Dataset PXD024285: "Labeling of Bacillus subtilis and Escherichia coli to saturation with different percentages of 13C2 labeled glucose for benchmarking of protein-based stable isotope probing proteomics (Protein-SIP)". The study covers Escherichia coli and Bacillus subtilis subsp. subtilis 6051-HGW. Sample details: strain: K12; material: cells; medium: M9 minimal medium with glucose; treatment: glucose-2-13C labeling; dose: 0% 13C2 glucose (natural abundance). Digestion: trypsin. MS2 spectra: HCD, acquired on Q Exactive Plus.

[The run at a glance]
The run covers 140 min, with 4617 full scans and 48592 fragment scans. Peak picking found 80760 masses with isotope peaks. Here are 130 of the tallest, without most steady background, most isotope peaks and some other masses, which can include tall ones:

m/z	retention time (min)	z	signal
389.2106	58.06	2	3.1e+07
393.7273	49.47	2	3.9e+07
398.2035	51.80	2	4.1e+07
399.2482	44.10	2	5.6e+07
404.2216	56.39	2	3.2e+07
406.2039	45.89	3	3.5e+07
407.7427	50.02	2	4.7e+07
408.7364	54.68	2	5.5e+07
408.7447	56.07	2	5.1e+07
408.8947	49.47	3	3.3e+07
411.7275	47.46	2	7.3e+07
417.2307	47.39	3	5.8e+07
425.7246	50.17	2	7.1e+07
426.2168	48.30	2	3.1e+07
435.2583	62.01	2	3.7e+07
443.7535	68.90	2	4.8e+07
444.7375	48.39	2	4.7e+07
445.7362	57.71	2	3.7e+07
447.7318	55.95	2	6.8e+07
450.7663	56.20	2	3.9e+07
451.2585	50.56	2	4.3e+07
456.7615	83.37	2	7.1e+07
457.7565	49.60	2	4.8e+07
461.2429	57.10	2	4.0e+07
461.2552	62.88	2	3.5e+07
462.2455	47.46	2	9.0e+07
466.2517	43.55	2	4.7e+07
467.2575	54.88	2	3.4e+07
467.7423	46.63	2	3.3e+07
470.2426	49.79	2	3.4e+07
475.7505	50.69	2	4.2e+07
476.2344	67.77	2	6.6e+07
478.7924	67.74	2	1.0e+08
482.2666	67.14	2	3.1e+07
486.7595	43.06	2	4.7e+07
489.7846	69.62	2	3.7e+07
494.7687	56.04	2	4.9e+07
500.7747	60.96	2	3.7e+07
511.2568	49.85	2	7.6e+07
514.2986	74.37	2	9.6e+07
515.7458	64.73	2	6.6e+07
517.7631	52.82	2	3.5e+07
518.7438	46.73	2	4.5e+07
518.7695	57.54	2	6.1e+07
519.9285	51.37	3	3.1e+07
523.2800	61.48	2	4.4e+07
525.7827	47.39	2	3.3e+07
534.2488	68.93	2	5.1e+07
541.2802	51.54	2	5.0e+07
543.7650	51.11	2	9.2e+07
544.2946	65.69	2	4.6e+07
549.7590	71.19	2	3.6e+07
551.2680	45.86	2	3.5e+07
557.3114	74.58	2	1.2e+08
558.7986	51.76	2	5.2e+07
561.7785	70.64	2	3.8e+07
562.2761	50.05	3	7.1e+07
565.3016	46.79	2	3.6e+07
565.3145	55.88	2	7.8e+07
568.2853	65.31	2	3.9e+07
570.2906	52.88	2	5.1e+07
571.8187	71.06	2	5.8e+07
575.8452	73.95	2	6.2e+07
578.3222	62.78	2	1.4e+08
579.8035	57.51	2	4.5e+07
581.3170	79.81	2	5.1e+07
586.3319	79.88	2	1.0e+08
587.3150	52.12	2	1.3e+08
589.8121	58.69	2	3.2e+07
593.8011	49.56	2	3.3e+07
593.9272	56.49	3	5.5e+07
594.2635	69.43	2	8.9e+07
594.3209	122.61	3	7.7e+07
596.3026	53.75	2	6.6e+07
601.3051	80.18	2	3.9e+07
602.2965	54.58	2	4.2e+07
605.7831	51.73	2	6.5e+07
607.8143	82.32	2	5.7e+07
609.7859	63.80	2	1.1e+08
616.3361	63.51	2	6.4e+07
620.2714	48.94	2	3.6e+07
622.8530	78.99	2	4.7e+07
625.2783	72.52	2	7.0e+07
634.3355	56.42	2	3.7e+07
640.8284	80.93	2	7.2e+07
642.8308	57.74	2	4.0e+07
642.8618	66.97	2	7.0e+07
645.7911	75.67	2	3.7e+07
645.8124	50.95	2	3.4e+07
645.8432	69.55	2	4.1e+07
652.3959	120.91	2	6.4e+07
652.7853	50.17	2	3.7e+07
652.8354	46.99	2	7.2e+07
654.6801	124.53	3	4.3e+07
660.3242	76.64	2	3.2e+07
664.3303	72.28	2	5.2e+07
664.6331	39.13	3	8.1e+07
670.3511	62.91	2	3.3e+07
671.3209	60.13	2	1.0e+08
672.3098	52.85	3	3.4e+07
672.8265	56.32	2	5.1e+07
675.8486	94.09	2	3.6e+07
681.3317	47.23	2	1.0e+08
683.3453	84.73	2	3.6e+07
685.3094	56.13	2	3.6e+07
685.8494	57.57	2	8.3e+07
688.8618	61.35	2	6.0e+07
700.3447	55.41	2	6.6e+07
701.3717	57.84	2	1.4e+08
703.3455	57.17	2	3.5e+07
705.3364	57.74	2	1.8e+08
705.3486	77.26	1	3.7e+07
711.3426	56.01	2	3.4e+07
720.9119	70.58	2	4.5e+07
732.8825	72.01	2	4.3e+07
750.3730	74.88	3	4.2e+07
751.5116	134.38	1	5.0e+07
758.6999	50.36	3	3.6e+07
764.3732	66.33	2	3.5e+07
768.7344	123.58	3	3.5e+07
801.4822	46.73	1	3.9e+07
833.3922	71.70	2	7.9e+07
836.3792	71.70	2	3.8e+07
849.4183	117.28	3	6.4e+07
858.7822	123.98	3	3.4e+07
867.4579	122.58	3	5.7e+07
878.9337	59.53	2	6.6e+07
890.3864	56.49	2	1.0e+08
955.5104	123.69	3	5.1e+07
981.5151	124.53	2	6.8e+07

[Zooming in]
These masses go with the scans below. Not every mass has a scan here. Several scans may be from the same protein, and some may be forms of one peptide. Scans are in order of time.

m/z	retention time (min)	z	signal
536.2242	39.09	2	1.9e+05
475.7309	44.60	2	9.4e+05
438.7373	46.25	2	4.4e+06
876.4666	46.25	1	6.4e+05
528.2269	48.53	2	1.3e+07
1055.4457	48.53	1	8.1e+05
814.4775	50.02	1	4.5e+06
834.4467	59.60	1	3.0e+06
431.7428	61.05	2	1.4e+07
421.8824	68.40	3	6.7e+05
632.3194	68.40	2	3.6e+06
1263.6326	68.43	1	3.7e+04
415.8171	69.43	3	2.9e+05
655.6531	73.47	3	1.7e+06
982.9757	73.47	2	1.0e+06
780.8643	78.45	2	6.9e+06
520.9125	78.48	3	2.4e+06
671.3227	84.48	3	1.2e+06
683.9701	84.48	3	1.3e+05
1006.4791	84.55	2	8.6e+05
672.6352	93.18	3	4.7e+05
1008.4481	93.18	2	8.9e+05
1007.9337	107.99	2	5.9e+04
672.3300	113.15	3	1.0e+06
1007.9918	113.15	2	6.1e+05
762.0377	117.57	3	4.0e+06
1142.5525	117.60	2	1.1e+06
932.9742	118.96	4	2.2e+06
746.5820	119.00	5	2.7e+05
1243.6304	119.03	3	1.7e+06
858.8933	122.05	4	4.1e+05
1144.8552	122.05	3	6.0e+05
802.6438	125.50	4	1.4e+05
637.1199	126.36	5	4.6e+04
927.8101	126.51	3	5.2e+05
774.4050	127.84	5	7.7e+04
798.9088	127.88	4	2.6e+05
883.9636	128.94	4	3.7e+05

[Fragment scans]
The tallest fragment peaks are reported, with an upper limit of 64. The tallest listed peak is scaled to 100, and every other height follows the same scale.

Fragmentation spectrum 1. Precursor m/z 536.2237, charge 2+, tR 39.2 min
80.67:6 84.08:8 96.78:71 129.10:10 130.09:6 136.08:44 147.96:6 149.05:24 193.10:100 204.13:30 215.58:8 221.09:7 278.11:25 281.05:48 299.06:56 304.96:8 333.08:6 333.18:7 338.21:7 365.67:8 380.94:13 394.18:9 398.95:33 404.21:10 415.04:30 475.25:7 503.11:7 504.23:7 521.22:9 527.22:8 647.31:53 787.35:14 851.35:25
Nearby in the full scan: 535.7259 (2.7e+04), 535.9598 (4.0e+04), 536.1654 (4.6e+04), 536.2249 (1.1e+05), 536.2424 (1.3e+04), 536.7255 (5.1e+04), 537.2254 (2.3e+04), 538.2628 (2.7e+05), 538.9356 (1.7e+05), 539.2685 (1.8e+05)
Peptide: GYGM(+15.99)GDAAEGK, 99%
Matched peaks:
193.10  a2
647.31  y7
136.08  imm. Y
204.13  y2
278.11  b3
851.35  y9
129.10  y1-H2O
404.21  y4
84.08  imm. K-NH3
527.22  precursor-H2O^2+
221.09  b2
333.18  y3
504.23  precursor-CH4SO^2+
475.25  y5
130.09  y1-NH3

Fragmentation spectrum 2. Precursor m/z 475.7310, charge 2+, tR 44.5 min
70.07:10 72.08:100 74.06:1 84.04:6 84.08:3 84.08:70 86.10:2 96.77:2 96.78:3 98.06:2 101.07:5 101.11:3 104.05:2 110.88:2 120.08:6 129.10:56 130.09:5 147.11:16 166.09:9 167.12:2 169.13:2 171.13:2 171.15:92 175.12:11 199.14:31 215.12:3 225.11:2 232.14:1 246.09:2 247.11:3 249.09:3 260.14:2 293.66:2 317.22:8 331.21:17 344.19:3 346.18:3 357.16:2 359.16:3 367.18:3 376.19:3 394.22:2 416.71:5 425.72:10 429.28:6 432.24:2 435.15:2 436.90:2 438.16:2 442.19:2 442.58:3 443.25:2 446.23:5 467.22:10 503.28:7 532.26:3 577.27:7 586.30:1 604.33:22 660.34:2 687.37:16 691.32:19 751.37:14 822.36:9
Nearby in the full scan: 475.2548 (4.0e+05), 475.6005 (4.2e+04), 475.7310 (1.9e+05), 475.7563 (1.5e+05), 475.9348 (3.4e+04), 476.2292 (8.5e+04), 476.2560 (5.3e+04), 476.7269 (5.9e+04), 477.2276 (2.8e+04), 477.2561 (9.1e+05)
Peptide: KMNMDGVR, 99%
Matched peaks:
72.08  imm. V
84.08  imm. K-NH3
691.32  y6
331.21  y3
175.12  y1
467.22  precursor-NH3^2+
822.36  y7
577.27  y5
446.23  y4
101.11  a1
104.05  imm. M
260.14  b2
Probably mixed in: VVM(+15.99)TADAVK [z=2] - y1 147.11, b2 199.14, y3 317.22, b3 346.18, y4 432.24, y5 503.28, y6 604.33, y7 751.37

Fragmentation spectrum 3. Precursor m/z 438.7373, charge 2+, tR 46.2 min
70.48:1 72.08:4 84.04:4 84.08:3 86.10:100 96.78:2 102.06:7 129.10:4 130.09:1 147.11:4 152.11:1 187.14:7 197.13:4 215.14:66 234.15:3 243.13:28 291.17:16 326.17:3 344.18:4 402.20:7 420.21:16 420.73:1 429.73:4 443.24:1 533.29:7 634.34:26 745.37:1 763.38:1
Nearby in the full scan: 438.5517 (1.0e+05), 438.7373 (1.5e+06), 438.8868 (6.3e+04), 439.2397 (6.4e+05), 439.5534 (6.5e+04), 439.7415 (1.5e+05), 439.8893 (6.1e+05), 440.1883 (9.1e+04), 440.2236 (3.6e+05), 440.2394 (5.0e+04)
Peptide: LETIEGSK, 99%
Matched peaks:
86.10  imm. L/I
215.14  a2
243.13  b2
634.34  y6
291.17  y3
420.21  y4
102.06  imm. E
533.29  y5
402.20  y4-H2O
129.10  y1-H2O
344.18  b3
147.11  y1
84.04  imm. E-H2O
429.73  precursor-H2O^2+
84.08  imm. K-NH3
326.17  b3-H2O
234.15  y2
745.37  y7-H2O
130.09  y1-NH3
763.38  y7

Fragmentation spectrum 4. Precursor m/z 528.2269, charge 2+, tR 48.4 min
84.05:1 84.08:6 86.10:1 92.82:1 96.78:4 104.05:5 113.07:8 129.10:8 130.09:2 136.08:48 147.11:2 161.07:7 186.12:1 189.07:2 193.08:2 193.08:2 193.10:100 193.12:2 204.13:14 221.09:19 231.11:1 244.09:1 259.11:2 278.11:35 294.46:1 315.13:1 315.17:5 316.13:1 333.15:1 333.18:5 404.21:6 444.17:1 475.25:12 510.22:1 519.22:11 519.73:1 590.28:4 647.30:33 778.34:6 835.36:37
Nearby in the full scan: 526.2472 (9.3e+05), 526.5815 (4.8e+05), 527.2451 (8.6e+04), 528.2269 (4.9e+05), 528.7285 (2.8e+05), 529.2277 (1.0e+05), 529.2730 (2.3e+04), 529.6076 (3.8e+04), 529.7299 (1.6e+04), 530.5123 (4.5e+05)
Relative to scan 1, this peptide measures about 15.99 Da lighter. Shared peaks include scan 1's b2, b3, y2, y3, y4, y5 and y7. Shifted by that mass: that scan's y9 to 835.36.
Peptide: GYGMGDAAEGK, 99%
Matched peaks:
193.10  a2
136.08  imm. Y
835.36  y9
278.11  b3
647.30  y7
221.09  b2
204.13  y2
475.25  y5
519.22  precursor-H2O^2+
129.10  y1-H2O
161.07  int. GM-CO
404.21  y4
778.34  y8
84.08  imm. K-NH3
315.17  y3-H2O
333.18  y3
104.05  imm. M
590.28  y6
147.11  y1
189.07  int. GM
130.09  y1-NH3
244.09  int. GDA
315.13  int. GDAA
186.12  y2-H2O
84.05  imm. E-H2O

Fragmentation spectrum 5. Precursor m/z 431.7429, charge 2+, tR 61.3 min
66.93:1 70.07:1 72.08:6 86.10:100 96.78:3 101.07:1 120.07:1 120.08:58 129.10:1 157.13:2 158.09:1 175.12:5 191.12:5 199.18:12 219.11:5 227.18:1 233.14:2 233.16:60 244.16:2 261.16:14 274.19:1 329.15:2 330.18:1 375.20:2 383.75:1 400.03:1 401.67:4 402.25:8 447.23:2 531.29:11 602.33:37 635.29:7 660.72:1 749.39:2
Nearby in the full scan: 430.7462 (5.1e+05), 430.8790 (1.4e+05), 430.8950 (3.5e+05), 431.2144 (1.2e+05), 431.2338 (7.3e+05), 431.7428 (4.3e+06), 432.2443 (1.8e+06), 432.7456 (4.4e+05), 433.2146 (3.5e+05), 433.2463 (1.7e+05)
Peptide: LFAEQVR, 99%
Matched peaks:
86.10  imm. L/I
233.16  a2
120.08  imm. F
602.33  y5
261.16  b2
531.29  y4
402.25  y3
72.08  imm. V
175.12  y1
191.12  int. FA-CO
219.11  int. FA
375.20  y6^2+
749.39  y6
329.15  int. AEQ
274.19  y2
101.07  imm. Q
158.09  y1-NH3

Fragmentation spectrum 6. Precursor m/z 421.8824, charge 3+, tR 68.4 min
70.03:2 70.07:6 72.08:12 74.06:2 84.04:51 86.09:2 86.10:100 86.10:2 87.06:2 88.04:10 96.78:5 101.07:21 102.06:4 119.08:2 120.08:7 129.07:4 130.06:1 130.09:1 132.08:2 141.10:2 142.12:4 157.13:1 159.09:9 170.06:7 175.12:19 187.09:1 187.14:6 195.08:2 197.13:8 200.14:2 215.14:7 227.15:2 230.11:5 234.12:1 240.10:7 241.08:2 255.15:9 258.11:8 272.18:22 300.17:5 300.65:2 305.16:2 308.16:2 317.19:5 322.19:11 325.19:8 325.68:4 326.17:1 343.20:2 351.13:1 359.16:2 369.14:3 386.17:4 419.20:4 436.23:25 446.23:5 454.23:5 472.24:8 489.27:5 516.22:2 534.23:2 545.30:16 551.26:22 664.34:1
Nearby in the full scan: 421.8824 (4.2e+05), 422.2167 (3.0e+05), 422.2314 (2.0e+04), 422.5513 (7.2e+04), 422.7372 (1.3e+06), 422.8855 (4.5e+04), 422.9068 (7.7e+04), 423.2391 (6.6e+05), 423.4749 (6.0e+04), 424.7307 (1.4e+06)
Peptide: LTQEQLDNFR, 99%
Matched peaks:
86.10  imm. L/I
84.04  imm. E-H2O
436.23  y3
551.26  y4
101.07  imm. Q
175.12  y1
322.19  y2
88.04  imm. D
472.24  b4
258.11  int. QE
197.13  b2-H2O
325.19  b3-H2O
240.10  int. QE-H2O
215.14  b2
120.08  imm. F
187.14  a2
230.11  int. TQ
454.23  b4-H2O
386.17  int. QEQ
102.06  imm. E
534.23  y4-NH3
343.20  b3
87.06  imm. N
305.16  y2-NH3
74.06  imm. T
359.16  int. TQE
326.17  b3-NH3
664.34  y5

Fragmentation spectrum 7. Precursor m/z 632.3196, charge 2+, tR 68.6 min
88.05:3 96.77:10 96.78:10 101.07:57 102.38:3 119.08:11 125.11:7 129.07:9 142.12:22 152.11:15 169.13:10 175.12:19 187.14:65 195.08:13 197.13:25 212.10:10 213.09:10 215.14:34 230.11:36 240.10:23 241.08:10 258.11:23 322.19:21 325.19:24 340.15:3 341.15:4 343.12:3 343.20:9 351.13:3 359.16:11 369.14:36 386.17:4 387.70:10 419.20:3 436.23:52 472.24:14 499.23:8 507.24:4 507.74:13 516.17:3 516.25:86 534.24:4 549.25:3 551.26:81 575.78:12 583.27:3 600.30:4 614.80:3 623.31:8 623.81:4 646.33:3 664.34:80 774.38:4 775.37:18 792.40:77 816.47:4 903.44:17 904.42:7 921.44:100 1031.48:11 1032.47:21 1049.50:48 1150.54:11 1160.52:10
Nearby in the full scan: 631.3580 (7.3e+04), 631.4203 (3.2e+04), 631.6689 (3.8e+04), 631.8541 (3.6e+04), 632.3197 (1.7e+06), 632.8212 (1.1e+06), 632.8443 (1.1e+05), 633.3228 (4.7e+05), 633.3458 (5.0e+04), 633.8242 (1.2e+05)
The same neutral mass as scan 6, in a different charge state and at about the same time. Recurring here: scan 6's b2, b3, b4, y1, y2, y3, y4 and y5.
Peptide: LTQEQLDNFR, 99%
Matched peaks:
921.44  y7
516.25  y8-H2O^2+
551.26  y4
664.34  y5
792.40  y6
187.14  a2
101.07  imm. Q
436.23  y3
1049.50  y8
230.11  int. TQ
215.14  b2
197.13  b2-H2O
325.19  b3-H2O
240.10  int. QE-H2O
258.11  int. QE
1032.47  y8-NH3
322.19  y2
175.12  y1
775.37  y6-NH3
903.44  y7-H2O
472.24  b4
575.78  y9^2+
359.16  int. TQE
1150.54  y9
212.10  int. TQ-H2O
387.70  y6-H2O^2+
343.20  b3
623.31  precursor-H2O^2+
904.42  y7-NH3
386.17  int. QEQ
341.15  int. TQE-H2O
600.30  b5
623.81  precursor-NH3^2+
534.24  y4-NH3
583.27  b5-NH3
646.33  y5-H2O

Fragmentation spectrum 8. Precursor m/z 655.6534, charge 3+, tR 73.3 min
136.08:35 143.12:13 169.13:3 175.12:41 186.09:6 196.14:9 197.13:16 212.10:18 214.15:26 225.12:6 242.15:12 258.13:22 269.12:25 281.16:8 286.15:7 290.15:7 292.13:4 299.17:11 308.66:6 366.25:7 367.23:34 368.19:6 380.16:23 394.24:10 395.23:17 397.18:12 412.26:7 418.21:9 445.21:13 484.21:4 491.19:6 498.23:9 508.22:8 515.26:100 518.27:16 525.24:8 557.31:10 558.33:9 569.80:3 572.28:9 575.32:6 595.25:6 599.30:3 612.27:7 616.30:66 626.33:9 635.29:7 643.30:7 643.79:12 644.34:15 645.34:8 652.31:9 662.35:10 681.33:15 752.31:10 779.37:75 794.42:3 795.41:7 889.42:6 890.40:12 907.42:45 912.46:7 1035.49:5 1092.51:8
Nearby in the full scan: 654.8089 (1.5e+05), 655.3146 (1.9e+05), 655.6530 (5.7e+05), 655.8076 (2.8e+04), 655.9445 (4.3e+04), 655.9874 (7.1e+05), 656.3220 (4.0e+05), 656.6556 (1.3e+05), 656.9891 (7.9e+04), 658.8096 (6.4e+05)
Peptide: QIGIYSPNGQQYTPQDR, 99%
Matched peaks:
515.26  y4
779.37  y6
616.30  y5
907.42  y7
175.12  y1
136.08  imm. Y
214.15  a2
269.12  int. PNG
258.13  y4^2+
212.10  int. PN
395.23  b4-NH3
644.34  b6-H2O
445.21  y7-H2O^2+
397.18  int. PNGQ
890.40  y7-NH3
643.79  y11-NH3^2+
242.15  b2
299.17  b3
662.35  b6
394.24  b4-H2O
557.31  b5-H2O
418.21  y3
652.31  y11^2+
498.23  y4-NH3
1092.51  y9
525.24  int. PNGQQ
281.16  b3-H2O
912.46  b9-H2O
643.30  y11-H2O^2+
290.15  y2
412.26  b4
889.42  y7-H2O
575.32  b5
186.09  int. GQ
308.66  y5^2+
225.12  b2-NH3
1035.49  y8
292.13  int. QY

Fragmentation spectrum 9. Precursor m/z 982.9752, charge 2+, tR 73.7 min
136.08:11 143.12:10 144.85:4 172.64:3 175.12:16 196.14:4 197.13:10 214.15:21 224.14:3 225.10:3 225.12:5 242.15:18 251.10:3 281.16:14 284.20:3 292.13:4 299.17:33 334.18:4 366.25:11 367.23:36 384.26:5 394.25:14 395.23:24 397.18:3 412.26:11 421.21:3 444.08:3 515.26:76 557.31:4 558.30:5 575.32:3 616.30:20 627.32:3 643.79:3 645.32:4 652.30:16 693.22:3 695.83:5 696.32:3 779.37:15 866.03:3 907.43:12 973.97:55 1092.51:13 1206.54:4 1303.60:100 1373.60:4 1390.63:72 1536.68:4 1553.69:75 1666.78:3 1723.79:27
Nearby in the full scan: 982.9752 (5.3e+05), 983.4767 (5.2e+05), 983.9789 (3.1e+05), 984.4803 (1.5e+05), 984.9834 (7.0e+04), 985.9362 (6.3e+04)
Same neutral mass as scan 8, at another charge and at about the same time. Shared peaks include scan 8's b5, y1, y4, y5, y6, y7, y9 and y11^2+.
Peptide: QIGIYSPNGQQYTPQDR, 99%
Matched peaks:
1303.60  y11
515.26  y4
1553.69  y13
1390.63  y12
973.97  precursor-H2O^2+
299.17  b3
1723.79  y15
395.23  b4-NH3
214.15  a2
616.30  y5
242.15  b2
175.12  y1
652.30  y11^2+
779.37  y6
281.16  b3-H2O
394.25  b4-H2O
1092.51  y9
907.43  y7
412.26  b4
136.08  imm. Y
384.26  a4
695.83  y12^2+
558.30  b5-NH3
225.12  b2-NH3
292.13  int. QY
334.18  int. GIY
557.31  b5-H2O
1373.60  y12-NH3
1536.68  y13-NH3
1206.54  y10
645.32  b6-NH3
284.20  int. IGI
397.18  int. PNGQ
1666.78  y14
224.14  b2-H2O
421.21  int. GIYS
251.10  int. YS
643.79  y11-NH3^2+
575.32  b5

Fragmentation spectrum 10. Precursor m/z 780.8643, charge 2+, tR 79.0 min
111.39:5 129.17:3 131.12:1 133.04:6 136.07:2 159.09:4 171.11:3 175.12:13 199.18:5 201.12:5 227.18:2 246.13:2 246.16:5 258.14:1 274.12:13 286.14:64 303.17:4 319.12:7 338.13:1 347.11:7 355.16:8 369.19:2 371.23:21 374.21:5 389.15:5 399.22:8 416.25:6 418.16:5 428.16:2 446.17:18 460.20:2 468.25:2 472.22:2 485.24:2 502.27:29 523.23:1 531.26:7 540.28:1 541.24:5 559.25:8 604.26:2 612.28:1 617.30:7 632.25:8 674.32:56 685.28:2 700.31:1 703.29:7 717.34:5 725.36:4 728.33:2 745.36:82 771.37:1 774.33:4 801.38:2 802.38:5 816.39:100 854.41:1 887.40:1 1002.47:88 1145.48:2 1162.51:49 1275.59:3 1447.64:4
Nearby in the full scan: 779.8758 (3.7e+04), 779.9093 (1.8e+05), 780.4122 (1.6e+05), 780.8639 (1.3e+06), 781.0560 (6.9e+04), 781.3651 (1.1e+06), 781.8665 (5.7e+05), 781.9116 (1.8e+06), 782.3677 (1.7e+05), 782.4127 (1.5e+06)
Peptide: IGDLC(+57.02)WAAGDQQAR, 99%
Matched peaks:
816.39  y8
1002.47  y9
745.36  y7
286.14  b3
674.32  y6
1162.51  y10
502.27  y4
371.23  a4
446.17  int. GDLC(+57.02)
274.12  int. LC(+57.02)
175.12  y1
399.22  b4
559.25  b5
347.11  int. C(+57.02)W
531.26  a5
319.12  int. C(+57.02)W-CO
617.30  y5
133.04  imm. C(cam)
541.24  b5-H2O
389.15  int. DLC(+57.02)
246.16  y2
374.21  y3
1447.64  y13
159.09  imm. W
171.11  b2
1275.59  y11
460.20  int. LC(+57.02)W
1145.48  y10-NH3
246.13  int. LC(+57.02)-CO
728.33  y7-NH3
485.24  y4-NH3
887.40  b8
258.14  a3

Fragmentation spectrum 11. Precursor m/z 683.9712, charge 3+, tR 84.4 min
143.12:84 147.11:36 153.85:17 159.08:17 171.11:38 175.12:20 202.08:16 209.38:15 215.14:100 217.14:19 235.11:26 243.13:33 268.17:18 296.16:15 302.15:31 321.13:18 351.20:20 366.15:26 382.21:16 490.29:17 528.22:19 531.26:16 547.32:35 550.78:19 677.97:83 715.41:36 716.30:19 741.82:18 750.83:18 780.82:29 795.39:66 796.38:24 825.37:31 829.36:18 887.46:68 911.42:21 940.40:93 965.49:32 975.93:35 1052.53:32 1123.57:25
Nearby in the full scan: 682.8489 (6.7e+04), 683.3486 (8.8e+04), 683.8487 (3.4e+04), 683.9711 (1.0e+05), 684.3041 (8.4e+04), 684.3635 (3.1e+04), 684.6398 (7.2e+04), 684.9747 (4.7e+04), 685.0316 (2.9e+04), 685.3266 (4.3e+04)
Peptide: no peptide assigned

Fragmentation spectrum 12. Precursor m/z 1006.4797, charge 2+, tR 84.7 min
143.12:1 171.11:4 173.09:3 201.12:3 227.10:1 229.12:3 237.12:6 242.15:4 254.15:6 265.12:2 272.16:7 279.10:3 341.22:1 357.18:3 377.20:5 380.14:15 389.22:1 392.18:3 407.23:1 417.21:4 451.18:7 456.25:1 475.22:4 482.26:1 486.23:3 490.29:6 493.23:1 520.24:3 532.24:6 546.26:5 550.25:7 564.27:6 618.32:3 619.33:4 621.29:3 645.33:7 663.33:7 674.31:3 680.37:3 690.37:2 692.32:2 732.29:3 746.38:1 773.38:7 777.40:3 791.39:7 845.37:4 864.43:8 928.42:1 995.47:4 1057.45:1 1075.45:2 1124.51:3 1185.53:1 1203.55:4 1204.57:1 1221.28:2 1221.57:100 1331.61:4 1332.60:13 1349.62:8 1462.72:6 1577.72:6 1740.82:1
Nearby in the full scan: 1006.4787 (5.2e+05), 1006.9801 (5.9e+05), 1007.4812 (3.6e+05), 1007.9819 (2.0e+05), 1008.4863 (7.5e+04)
Peptide: VATYDLQPEMSSAELTEK, 99%
Matched peaks:
1221.57  y11
380.14  int. TYD
1332.60  y12-NH3
1349.62  y12
864.43  y8
550.25  b5
272.16  b3
451.18  int. ATYD
773.38  b7-H2O
663.33  b6
791.39  b7
645.33  b6-H2O
254.15  b3-H2O
1462.72  y13
1577.72  y14
237.12  int. TY-CO
532.24  b5-H2O
490.29  y4
377.20  y3
171.11  b2
1331.61  y12-H2O
619.33  y5
995.47  y9
242.15  int. LQ
1203.55  y11-H2O
417.21  b4-H2O
279.10  int. YD
777.40  y7
201.12  int. DL-CO
173.09  int. AT
229.12  int. DL
392.18  int. YDL
1124.51  y10
357.18  int. DLQ
520.24  int. YDLQ
690.37  y6
265.12  int. TY
493.23  int. TYDL
143.12  a2
1740.82  y15
227.10  int. PE

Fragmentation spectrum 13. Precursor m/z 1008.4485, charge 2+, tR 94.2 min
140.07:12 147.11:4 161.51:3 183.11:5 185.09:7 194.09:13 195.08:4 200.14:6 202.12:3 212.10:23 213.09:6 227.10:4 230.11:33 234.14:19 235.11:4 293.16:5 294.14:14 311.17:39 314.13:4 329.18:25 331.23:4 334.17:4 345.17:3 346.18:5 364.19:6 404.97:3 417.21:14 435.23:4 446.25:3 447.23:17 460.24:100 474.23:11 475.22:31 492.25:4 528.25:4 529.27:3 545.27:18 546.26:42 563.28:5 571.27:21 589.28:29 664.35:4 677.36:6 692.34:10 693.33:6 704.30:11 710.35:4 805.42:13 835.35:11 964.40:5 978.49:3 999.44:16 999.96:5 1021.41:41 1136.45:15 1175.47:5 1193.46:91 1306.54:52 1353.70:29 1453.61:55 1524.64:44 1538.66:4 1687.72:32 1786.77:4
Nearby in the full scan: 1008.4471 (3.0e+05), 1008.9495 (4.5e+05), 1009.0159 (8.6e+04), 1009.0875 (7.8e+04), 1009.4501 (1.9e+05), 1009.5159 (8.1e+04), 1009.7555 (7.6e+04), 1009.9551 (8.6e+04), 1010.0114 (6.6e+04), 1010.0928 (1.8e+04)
Peptide: QTVYAFLGDGEMDEPESK, 99%
Matched peaks:
460.24  y4
1193.46  y11
1453.61  y13
1306.54  y12
1524.64  y14
546.26  b5-NH3
1021.41  y9
311.17  b3-H2O
230.11  b2
1687.72  y15
475.22  b4-NH3
589.28  y5
329.18  b3
212.10  b2-H2O
571.27  y5-H2O
234.14  y2
545.27  b5-H2O
999.44  precursor-H2O^2+
1136.45  y10
805.42  b7-H2O
474.23  b4-H2O
835.35  y7
704.30  y6
692.34  b6-H2O
213.09  b2-NH3
364.19  int. TVY
693.33  b6-NH3
563.28  b5
964.40  y8
346.18  int. TVY-H2O
314.13  int. PES
1786.77  y16
334.17  int. VYA
1538.66  b14-H2O
147.11  y1
235.11  int. YA
492.25  b4
227.10  int. EP
710.35  b6
202.12  a2
345.17  y3-H2O

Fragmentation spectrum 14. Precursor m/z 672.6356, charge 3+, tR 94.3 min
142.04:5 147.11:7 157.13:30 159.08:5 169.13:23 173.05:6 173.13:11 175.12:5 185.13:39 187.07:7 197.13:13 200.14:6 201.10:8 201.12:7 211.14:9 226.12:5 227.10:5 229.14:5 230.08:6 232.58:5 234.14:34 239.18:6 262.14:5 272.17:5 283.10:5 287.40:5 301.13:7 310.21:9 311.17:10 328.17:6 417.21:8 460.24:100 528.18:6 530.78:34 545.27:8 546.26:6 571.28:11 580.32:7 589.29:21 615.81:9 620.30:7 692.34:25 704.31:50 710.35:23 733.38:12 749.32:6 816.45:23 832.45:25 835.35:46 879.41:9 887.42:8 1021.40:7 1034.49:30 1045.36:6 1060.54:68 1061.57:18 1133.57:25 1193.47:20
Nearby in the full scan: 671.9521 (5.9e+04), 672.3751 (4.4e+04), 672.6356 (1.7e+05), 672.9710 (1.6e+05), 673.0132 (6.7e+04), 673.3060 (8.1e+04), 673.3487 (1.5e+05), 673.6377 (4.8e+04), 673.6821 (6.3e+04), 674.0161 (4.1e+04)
The same neutral mass as scan 13, at another charge and at about the same time. Shared peaks include that scan's y1, y2, y4, y5, y6, y7, y9 and y11.
Peptide: QTVYAFLGDGEMDEPESK, 99%
Matched peaks:
460.24  y4
704.31  y6
835.35  y7
234.14  y2
1034.49  b10-H2O
692.34  b6-H2O
710.35  b6
589.29  y5
1193.47  y11
571.28  y5-H2O
173.13  int. TV-CO
311.17  b3-H2O
545.27  b5-H2O
147.11  y1
201.12  int. TV
1021.40  y9
187.07  int. GE
173.05  int. GD
230.08  int. GDG
546.26  b5-NH3
227.10  int. EP
159.08  int. GE-CO

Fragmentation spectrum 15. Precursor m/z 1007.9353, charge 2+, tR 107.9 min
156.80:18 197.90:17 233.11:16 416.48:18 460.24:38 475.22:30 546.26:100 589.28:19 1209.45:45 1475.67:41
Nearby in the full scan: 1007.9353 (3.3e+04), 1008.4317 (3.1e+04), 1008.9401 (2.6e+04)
Peptide: (-17.03)-QTVYAFLGDGEM(+15.99)DEPESK, 90%
Matched peaks:
546.26  b5
1209.45  y11
460.24  y4
475.22  b4
589.28  y5

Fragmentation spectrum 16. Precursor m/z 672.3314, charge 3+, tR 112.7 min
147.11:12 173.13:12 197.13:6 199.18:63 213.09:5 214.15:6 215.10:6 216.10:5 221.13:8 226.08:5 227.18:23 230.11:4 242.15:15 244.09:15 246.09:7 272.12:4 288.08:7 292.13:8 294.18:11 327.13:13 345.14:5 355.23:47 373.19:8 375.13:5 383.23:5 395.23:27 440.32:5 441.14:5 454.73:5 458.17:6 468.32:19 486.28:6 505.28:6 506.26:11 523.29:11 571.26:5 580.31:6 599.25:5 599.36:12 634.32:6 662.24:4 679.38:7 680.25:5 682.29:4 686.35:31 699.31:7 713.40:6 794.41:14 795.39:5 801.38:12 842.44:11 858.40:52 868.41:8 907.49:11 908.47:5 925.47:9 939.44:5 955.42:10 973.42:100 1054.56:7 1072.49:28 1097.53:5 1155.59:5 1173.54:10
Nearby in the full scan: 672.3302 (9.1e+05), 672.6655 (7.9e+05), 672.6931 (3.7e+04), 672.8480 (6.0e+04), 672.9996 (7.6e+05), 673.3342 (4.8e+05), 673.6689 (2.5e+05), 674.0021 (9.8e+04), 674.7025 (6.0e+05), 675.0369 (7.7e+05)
Peptide: LIQLMNETVDGDYQTFK, 99%
Matched peaks:
973.42  y8
199.18  a2
858.40  y7
355.23  b3
686.35  y5
1072.49  y9
395.23  y3
227.18  b2
468.32  b4
242.15  int. IQ
244.09  int. NE
327.13  int. NET-H2O
147.11  y1
801.38  y6
599.36  b5
523.29  y4
294.18  y2
842.44  b7
506.26  y4-NH3
955.42  y8-H2O
1173.54  y10
925.47  b8-H2O
373.19  int. QLM
292.13  int. YQ
288.08  int. DGD
246.09  int. MN
713.40  b6
486.28  int. IQLM
215.10  int. VD
505.28  y4-H2O
214.15  int. IQ-CO
375.13  int. MNE
440.32  a4
226.08  int. NE-H2O
345.14  int. NET
216.10  int. NE-CO
272.12  int. VDG
230.11  int. QT

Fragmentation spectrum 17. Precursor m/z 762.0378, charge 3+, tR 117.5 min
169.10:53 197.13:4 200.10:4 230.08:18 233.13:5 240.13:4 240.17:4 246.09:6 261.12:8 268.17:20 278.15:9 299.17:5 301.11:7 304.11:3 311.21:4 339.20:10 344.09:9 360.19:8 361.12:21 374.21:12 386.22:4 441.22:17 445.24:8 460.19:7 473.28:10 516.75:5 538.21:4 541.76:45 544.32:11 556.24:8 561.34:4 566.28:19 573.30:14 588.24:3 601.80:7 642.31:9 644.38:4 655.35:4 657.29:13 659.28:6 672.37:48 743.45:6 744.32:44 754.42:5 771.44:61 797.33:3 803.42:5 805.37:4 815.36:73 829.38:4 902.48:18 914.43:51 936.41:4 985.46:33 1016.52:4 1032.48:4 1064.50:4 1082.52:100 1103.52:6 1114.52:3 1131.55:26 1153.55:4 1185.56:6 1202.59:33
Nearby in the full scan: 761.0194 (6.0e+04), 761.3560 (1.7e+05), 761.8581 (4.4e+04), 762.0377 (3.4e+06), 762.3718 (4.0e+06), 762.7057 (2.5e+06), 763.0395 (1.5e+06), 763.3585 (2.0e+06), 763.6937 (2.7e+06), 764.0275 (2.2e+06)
Peptide: VPYIAQVMNDAPAVASTDYMK, 98%
Matched peaks:
1082.52  y10
815.36  y7
771.44  b7
169.10  int. AP
914.43  y8
672.37  b6
541.76  y10^2+
744.32  y6
1202.59  b11
985.46  y9
1131.55  b10
361.12  int. MND
268.17  int. PAV
902.48  b8
230.08  int. ND
441.22  y3
573.30  int. PYIAQ
657.29  y5
374.21  int. PYI
544.32  b5
473.28  b4
339.20  int. APAV
278.15  y2
556.24  y4
360.19  b3
261.12  int. PY
460.19  int. VMND
301.11  int. NDA
246.09  int. MN
743.45  a7
1185.56  b11-NH3
754.42  b7-NH3
299.17  int. AQV
233.13  int. PY-CO
655.35  b6-NH3
1153.55  y11
197.13  b2
1064.50  y10-H2O
200.10  int. AQ
240.13  int. APA
1016.52  b9
1114.52  b10-NH3
304.11  int. STD

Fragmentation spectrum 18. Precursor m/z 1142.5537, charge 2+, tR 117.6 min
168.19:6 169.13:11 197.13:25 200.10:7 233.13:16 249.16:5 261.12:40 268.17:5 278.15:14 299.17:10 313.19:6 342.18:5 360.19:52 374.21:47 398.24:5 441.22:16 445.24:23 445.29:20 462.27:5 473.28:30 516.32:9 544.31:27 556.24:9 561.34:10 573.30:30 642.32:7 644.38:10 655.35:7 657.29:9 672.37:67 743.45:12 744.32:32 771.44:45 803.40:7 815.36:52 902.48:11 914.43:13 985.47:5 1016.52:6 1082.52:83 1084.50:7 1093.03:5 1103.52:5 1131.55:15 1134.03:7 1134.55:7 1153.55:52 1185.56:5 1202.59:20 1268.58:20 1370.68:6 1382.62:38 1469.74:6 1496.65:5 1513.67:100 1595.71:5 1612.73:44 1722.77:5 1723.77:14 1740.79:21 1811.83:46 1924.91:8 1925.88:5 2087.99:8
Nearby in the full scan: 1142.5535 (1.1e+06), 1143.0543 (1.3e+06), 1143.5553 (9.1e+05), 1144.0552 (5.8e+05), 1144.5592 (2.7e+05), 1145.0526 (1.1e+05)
Same neutral mass as scan 17, at another charge and at about the same time. Shared peaks include that scan's y4, y5, y6, y7, y8, y9, y10 and y11.
Peptide: VPYIAQVMNDAPAVASTDYMK, 99%
Matched peaks:
1513.67  y14
1082.52  y10
672.37  b6
815.36  y7
360.19  b3
1153.55  y11
374.21  int. PYI
1811.83  y17
771.44  b7
1612.73  y15
261.12  y2-NH3
1382.62  y13
744.32  y6
573.30  int. PYIAQ
473.28  b4
544.31  b5
197.13  b2
445.24  int. PYIA
1740.79  y16
1202.59  b11
1268.58  y12
441.22  y3
1131.55  b10
1723.77  y16-NH3
278.15  y2
914.43  y8
743.45  a7
902.48  b8
169.13  a2
644.38  a6
299.17  int. AQV
657.29  y5
516.32  a5
556.24  y4
2087.99  y19
1924.91  y18
200.10  int. AQ
1084.50  y20-NH3^2+
655.35  b6-NH3
313.19  int. IAQ
1469.74  b14
1016.52  b9
1370.68  b13
985.47  y9
1496.65  y14-NH3
1185.56  b11-NH3
1722.77  y16-H2O
268.17  int. PAV
1595.71  y15-NH3
342.18  b3-H2O
1093.03  y20^2+

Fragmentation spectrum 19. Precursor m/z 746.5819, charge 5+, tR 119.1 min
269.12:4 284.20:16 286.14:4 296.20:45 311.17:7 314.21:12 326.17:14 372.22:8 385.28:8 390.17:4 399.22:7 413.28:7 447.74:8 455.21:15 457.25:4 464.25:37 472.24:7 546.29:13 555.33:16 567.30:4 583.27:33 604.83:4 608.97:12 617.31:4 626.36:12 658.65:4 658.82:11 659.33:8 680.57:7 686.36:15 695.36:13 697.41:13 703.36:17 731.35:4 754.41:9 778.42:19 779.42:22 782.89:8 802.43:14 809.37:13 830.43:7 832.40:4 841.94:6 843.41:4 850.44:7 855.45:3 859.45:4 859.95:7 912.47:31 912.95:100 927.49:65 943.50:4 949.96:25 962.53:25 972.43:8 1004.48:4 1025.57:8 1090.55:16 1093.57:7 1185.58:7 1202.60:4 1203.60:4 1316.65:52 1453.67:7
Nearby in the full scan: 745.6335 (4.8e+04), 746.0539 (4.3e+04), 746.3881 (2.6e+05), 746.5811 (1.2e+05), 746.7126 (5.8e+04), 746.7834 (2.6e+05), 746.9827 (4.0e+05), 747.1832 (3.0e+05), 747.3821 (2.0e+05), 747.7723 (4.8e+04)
Peptide: KGGVNVAAGTGISNYINTIPVEEQPEYPGNLELER, 90%
Matched peaks:
927.49  y8
1316.65  y11
464.25  y8^2+
583.27  int. PVEEQ
949.96  y16^2+
1090.55  y9
555.33  b6
686.36  b15-H2O^2+
455.21  int. PVEE
326.17  int. PVE
697.41  b8
546.29  y4
695.36  b15^2+
626.36  b7
658.82  y11^2+
754.41  b9
1025.57  b12
447.74  b11-H2O^2+
850.44  b18-H2O^2+
859.95  b18^2+ M+1
830.43  y7
390.17  int. PEY
859.45  b18^2+
604.83  b14-H2O^2+
269.12  int. PGN

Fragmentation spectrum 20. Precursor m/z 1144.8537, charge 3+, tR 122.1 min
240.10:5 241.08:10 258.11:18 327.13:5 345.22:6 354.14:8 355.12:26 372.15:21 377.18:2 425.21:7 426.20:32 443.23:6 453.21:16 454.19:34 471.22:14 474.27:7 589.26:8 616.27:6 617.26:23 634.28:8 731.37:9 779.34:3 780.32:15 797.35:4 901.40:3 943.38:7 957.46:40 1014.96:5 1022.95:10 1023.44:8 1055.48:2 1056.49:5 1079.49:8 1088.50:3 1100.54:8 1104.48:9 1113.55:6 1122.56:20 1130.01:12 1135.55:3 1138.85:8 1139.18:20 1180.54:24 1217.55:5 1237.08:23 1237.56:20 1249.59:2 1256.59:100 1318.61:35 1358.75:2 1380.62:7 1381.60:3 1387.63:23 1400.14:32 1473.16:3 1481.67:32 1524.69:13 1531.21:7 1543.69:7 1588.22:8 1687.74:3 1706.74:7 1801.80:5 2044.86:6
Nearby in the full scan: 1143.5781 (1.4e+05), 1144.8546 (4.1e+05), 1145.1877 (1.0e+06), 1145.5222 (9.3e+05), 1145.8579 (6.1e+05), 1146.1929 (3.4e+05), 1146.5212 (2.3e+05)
Peptide: QENVYYYITTLNENYHMPAMPEGAEEGIR, 99%
Matched peaks:
1256.59  y12
957.46  y9
1318.61  y23^2+
454.19  b4-NH3
1400.14  y24^2+
1481.67  y25^2+
355.12  b3-NH3
1180.54  y21^2+
1237.08  y22^2+
617.26  b5-NH3
1387.63  y13
372.15  b3
1139.18  precursor-NH3^3+
258.11  b2
453.21  b4-H2O
780.32  b6-NH3
471.22  b4
1524.69  y14
1130.01  y20^2+
241.08  b2-NH3
1022.95  y18^2+
731.37  y7
634.28  b5
1138.85  precursor-H2O^3+
354.14  b3-H2O
1079.49  y19^2+
589.26  int. VYYY
1588.22  y27^2+
474.27  y4
1531.21  y26^2+
943.38  b7-NH3
443.23  a4
345.22  y3
616.27  b5-H2O
1014.96  b16-NH3^2+
1801.80  y16
240.10  b2-H2O
327.13  int. YY
1088.50  y10
779.34  b6-H2O
1473.16  y25-NH3^2+
1687.74  y15
901.40  y16^2+
377.18  int. NVY
1055.48  b8-H2O

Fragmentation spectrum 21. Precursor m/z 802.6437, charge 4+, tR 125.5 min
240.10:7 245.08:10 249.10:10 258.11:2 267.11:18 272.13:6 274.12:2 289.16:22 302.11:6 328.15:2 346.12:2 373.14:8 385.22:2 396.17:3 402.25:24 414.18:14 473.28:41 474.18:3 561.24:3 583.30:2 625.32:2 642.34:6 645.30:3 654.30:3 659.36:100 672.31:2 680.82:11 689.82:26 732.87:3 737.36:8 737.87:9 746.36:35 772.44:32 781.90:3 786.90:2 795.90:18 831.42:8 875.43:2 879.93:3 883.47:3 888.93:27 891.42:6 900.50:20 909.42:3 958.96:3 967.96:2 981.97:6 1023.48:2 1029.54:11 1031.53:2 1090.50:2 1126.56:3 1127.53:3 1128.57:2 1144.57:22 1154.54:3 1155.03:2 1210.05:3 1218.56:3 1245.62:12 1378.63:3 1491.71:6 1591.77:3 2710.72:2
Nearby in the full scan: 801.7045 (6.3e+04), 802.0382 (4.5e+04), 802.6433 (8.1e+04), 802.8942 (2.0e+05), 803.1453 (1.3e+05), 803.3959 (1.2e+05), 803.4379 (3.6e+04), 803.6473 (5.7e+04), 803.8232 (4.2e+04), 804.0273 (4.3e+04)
Peptide: EHFFGKYPETAALVADWTDEQIWALNR, 99%
Matched peaks:
659.36  y5
473.28  y4
746.36  b6
772.44  y6
888.93  b16^2+
689.82  b12^2+
402.25  y3
289.16  y2
1144.57  y9
900.50  y7
267.11  b2
795.90  b14^2+
414.18  b3
1245.62  y10
680.82  b12-H2O^2+
1029.54  y8
249.10  b2-H2O
245.08  int. DE
737.87  b13-H2O^2+ M+1
737.36  b13-H2O^2+
831.42  b15^2+
373.14  int. DEQ
240.10  int. EQ-H2O
272.13  y2-NH3
1491.71  b13
981.97  b17^2+
891.42  b7-H2O
642.34  y5-NH3
302.11  int. DW
1127.53  y9-NH3
645.30  b11-H2O^2+
1378.63  b12
1218.56  b21^2+
1154.54  b20^2+
474.18  int. TDEQ
909.42  b7
561.24  b4
883.47  y7-NH3
1210.05  b21-NH3^2+
1126.56  y9-H2O
879.93  b16-H2O^2+
396.17  b3-H2O
654.30  b11^2+
328.15  int. PET
1023.48  b18-H2O^2+
274.12  int. DW-CO
385.22  y3-NH3
583.30  int. PETAAL
786.90  b14-H2O^2+
258.11  int. EQ
346.12  int. TDE

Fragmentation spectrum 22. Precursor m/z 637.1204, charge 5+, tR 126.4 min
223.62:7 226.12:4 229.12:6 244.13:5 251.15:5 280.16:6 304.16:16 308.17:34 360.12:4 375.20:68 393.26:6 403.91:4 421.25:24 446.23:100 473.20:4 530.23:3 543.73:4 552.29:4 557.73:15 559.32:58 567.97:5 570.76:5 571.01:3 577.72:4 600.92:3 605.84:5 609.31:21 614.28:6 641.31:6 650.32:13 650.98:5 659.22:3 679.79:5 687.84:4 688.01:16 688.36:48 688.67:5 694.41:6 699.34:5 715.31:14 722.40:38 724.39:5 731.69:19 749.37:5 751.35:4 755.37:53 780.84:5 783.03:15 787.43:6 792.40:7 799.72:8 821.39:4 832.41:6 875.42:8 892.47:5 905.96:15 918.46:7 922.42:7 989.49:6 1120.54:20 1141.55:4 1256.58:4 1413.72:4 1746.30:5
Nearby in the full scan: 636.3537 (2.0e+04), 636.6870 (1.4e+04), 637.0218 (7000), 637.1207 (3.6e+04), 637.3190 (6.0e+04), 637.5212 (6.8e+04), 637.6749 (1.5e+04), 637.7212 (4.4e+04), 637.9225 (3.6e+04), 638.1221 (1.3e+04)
Peptide: AVHIMGLLSAGGVHSHEDHIMAMVELAAER, 99%
Matched peaks:
446.23  y4
375.20  y3
559.32  y5
755.37  b22^3+
688.36  y6
722.40  b7
308.17  b3
421.25  b4
609.31  b6
1120.54  y10
731.69  b21^3+
304.16  y2
688.01  b20^3+
783.03  y22^3+
650.32  b19^3+
223.62  y4^2+
918.46  y8
787.43  y7
280.16  y5^2+
229.12  int. VE
393.26  a4
694.41  a7
251.15  int. HI
552.29  b5

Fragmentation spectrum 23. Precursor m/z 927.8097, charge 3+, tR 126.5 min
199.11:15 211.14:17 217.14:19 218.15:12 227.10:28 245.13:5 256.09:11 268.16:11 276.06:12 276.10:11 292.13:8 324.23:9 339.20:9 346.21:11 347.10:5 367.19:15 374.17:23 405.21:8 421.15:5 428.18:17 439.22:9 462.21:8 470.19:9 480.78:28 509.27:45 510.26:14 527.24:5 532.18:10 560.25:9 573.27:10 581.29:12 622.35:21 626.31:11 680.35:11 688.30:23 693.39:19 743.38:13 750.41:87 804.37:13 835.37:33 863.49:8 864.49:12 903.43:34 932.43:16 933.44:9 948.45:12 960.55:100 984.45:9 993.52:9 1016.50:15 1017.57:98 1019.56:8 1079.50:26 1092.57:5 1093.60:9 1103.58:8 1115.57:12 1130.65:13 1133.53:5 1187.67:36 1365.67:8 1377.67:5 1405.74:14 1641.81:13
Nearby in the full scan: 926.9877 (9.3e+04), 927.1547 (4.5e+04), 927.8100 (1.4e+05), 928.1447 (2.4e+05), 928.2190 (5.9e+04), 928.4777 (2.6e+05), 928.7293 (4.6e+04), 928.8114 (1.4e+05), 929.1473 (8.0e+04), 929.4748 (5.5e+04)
Peptide: LMPEFWQFPTVSMGLGPIGAIYQAK, 99%
Matched peaks:
960.55  y9
1017.57  y10
750.41  y7
509.27  y4
1187.67  y12
835.37  int. PEFWQF
227.10  int. PE
480.78  y9^2+
1079.50  b8
688.30  int. PEFWQ
374.17  int. PEF
622.35  y5
693.39  y6
217.14  a2
211.14  int. PI
932.43  b7
367.19  y7-NH3^2+
199.11  int. PT
1405.74  y14
1130.65  y11
804.37  b6
218.15  y2
268.16  int. LGP
346.21  y3
276.10  int. SMG
573.27  int. PTVSMG
560.25  int. PEFW
339.20  int. PIGA
462.21  int. FWQ
863.49  y8
405.21  int. IYQ
292.13  int. YQ
245.13  b2

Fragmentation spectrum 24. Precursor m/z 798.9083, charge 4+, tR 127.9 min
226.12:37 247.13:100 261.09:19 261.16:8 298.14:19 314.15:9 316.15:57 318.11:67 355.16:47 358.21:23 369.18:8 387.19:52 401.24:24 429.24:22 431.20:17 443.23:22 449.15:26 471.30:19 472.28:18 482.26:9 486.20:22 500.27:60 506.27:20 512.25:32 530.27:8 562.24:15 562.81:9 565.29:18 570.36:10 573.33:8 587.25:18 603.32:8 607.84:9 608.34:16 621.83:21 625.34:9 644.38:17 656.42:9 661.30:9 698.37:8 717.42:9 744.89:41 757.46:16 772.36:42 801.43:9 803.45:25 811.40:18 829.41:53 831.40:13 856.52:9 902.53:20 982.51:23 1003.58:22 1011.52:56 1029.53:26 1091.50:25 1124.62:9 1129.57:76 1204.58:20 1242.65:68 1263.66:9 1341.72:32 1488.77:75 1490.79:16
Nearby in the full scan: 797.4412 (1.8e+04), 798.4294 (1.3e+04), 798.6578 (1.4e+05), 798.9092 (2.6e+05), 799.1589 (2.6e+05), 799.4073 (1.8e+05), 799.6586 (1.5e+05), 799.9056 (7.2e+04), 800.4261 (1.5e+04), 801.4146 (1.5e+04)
Peptide: LSDIAPTMLSLMGMEIPQEMTGKPLFIVE isolated at M+1, 90%
Matched peaks:
247.13  y2
1488.77  y13
318.11  int. GME
500.27  b5
316.15  b3
1011.52  b10-H2O
829.41  b8
387.19  int. SDIA
355.16  int. PQE
744.89  y13^2+
1029.53  b10
449.15  int. MGME
401.24  a4
358.21  int. PLF
1003.58  y9
443.23  int. PTML
429.24  b4
486.20  int. PQEM
902.53  y8
298.14  b3-H2O
471.30  int. PLFI
587.25  int. PQEMT
472.28  a5
811.40  b8-H2O
431.20  int. GMEI
570.36  int. PLFIV
717.42  y6
482.26  b5-H2O
801.43  y14^2+
1263.66  y11
698.37  b7
530.27  int. PTMLS

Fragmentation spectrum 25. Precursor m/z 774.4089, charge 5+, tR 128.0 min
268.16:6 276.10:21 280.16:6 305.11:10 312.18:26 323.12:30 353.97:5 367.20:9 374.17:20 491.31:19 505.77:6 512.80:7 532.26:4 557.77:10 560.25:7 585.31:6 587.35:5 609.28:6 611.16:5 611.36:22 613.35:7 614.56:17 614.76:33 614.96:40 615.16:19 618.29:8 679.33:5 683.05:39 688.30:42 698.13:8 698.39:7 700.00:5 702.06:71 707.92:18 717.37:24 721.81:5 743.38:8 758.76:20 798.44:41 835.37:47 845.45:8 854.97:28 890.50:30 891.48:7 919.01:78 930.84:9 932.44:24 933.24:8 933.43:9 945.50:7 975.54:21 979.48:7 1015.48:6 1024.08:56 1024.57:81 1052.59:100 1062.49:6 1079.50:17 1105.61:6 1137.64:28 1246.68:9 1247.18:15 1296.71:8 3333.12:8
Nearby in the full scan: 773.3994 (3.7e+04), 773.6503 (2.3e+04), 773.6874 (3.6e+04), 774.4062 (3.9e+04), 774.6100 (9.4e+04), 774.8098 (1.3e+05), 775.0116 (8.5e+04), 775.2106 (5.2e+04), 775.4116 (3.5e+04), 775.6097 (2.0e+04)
Against scan 23, this peptide measures about 1086.60 Da heavier. Recurring here: scan 23's b7 and b8. Moved by the same mass, divided by the ion's charge: that scan's y9^2+ to 1024.08 (y17^2+ here).
Peptide: LMPEFWQFPTVSMGLGPIGAIYQAKFLKYLEHR, 99%
Matched peaks:
1052.59  y18^2+
1024.57  y17^2+ M+1
919.01  y15^2+
702.06  y18^3+
1024.08  y17^2+
835.37  int. PEFWQF
688.30  int. PEFWQ
798.44  y12^2+
683.05  y17^3+
890.50  y14^2+
854.97  y13^2+
1137.64  y20^2+
312.18  y2
932.44  b7
717.37  y5
975.54  y16^2+
276.10  int. SMG
758.76  y20^3+
374.17  int. PEF
1079.50  b8
1247.18  y22^2+ M+1
1246.68  y22^2+
845.45  y6
618.29  b5
560.25  int. PEFW
1062.49  b8-NH3
609.28  int. FWQF
1105.61  y8
268.16  int. LGP

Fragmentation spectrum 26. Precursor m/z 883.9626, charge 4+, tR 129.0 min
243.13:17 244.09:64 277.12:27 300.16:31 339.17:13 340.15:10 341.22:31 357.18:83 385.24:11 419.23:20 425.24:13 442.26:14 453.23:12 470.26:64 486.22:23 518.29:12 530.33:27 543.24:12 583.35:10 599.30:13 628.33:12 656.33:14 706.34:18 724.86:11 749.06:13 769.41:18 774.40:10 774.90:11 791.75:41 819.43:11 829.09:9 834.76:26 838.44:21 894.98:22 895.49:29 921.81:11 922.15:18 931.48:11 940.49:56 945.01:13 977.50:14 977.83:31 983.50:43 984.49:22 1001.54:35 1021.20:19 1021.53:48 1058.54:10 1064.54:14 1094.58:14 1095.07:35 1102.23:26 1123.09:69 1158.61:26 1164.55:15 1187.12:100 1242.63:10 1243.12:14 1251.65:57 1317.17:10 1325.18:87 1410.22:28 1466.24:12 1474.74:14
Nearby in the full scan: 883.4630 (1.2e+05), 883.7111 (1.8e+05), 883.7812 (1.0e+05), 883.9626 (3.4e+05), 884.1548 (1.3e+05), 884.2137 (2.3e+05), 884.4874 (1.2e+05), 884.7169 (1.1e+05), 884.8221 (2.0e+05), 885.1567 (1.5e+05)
Peptide: IINELEGIFEGAGWNVIKVMWGSRWDELLR isolated at M+2, 99%
Matched peaks:
1187.12  y20^2+
1325.18  y22^2+
357.18  int. INE
1123.09  y18^2+
244.09  int. NE
470.26  b4
1251.65  y21^2+
940.49  y24^3+
1021.53  y26^3+ M+1
983.50  y25^3+
791.75  y20^3+
1001.54  y16^2+
1095.07  y17^2+ M+1
300.16  int. LEG
341.22  b3
895.49  y14^2+ M+1
1410.22  y24^2+
277.12  int. FE
530.33  y4
834.76  y21^3+
1158.61  b10
1102.23  y28^3+
486.22  int. NELE
894.98  y14^2+
838.44  y13^2+
1021.20  y26^3+
769.41  b7
243.13  int. EL
1094.58  y17^2+
1474.74  y25^2+
442.26  a4
1243.12  y21-NH3^2+
749.06  y18^3+
339.17  int. INE-H2O
453.23  b4-NH3
628.33  y5-NH3
1466.24  y25-NH3^2+
724.86  y11^2+
774.90  y12^2+ M+1
1242.63  y21-H2O^2+
583.35  b5
774.40  y12^2+

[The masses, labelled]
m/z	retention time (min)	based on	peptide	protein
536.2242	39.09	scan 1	GYGM(+15.99)GDAAEGK	aceE
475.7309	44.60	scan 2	KMNMDGVR	aceE
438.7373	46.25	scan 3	LETIEGSK	aceE
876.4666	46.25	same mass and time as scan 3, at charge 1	LETIEGSK	aceE
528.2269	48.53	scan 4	GYGMGDAAEGK	aceE
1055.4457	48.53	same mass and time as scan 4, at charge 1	GYGMGDAAEGK	aceE
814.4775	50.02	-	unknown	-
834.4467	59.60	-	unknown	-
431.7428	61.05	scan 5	LFAEQVR	aceE
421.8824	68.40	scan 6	LTQEQLDNFR	aceE
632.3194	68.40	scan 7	LTQEQLDNFR	aceE
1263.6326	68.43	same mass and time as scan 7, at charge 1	LTQEQLDNFR	aceE
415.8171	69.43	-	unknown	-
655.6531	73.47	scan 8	QIGIYSPNGQQYTPQDR	aceE
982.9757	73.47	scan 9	QIGIYSPNGQQYTPQDR	aceE
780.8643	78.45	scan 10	IGDLC(+57.02)WAAGDQQAR	aceE
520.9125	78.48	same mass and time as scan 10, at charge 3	IGDLC(+57.02)WAAGDQQAR	aceE
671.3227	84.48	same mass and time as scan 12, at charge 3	VATYDLQPEMSSAELTEK	gpmI
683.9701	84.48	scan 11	unknown	-
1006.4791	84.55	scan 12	VATYDLQPEMSSAELTEK	gpmI
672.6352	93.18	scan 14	QTVYAFLGDGEMDEPESK	aceE
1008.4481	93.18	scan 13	QTVYAFLGDGEMDEPESK	aceE
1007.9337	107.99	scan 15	(-17.03)-QTVYAFLGDGEM(+15.99)DEPESK	aceE
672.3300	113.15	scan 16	LIQLMNETVDGDYQTFK	aceE
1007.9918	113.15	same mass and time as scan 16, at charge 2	LIQLMNETVDGDYQTFK	aceE
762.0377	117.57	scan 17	VPYIAQVMNDAPAVASTDYMK	aceE
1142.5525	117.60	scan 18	VPYIAQVMNDAPAVASTDYMK	aceE
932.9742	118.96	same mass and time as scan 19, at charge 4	KGGVNVAAGTGISNYINTIPVEEQPEYPGNLELER	aceE
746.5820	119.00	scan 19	KGGVNVAAGTGISNYINTIPVEEQPEYPGNLELER	aceE
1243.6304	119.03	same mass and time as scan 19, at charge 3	KGGVNVAAGTGISNYINTIPVEEQPEYPGNLELER	aceE
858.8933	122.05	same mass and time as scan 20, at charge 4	QENVYYYITTLNENYHMPAMPEGAEEGIR	aceE
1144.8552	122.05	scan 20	QENVYYYITTLNENYHMPAMPEGAEEGIR	aceE
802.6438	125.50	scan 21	EHFFGKYPETAALVADWTDEQIWALNR	aceE
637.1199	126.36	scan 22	AVHIMGLLSAGGVHSHEDHIMAMVELAAER	gpmI
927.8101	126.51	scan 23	LMPEFWQFPTVSMGLGPIGAIYQAK	aceE
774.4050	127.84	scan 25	LMPEFWQFPTVSMGLGPIGAIYQAKFLKYLEHR	aceE
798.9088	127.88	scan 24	LSDIAPTMLSLMGMEIPQEMTGKPLFIVE isolated at M+1	gpmI
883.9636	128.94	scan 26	IINELEGIFEGAGWNVIKVMWGSRWDELLR isolated at M+2	aceE

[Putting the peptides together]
- Scans 1, 2, 3, 4, 5, 6, 7, 8, 9, 10, 13, 14, 15, 16, 17, 18, 19, 20, 21, 23, 25 and 26: 16 peptides of Pyruvate dehydrogenase E1 component (aceE, P0AFG9). These scans cover residues 46-80, 158-167, 183-215, 223-240, 275-304, 311-327, 336-362, 394-404, 412-419, 535-551, 608-621, 683-711, 717-724 and 786-813 of its 887 residues.
- Scans 12, 22 and 24: 3 peptides of 2,3-bisphosphoglycerate-independent phosphoglycerate mutase (gpmI, Q8XDE9). These scans cover residues 112-141, 365-382 and 486-514 of its 514 residues.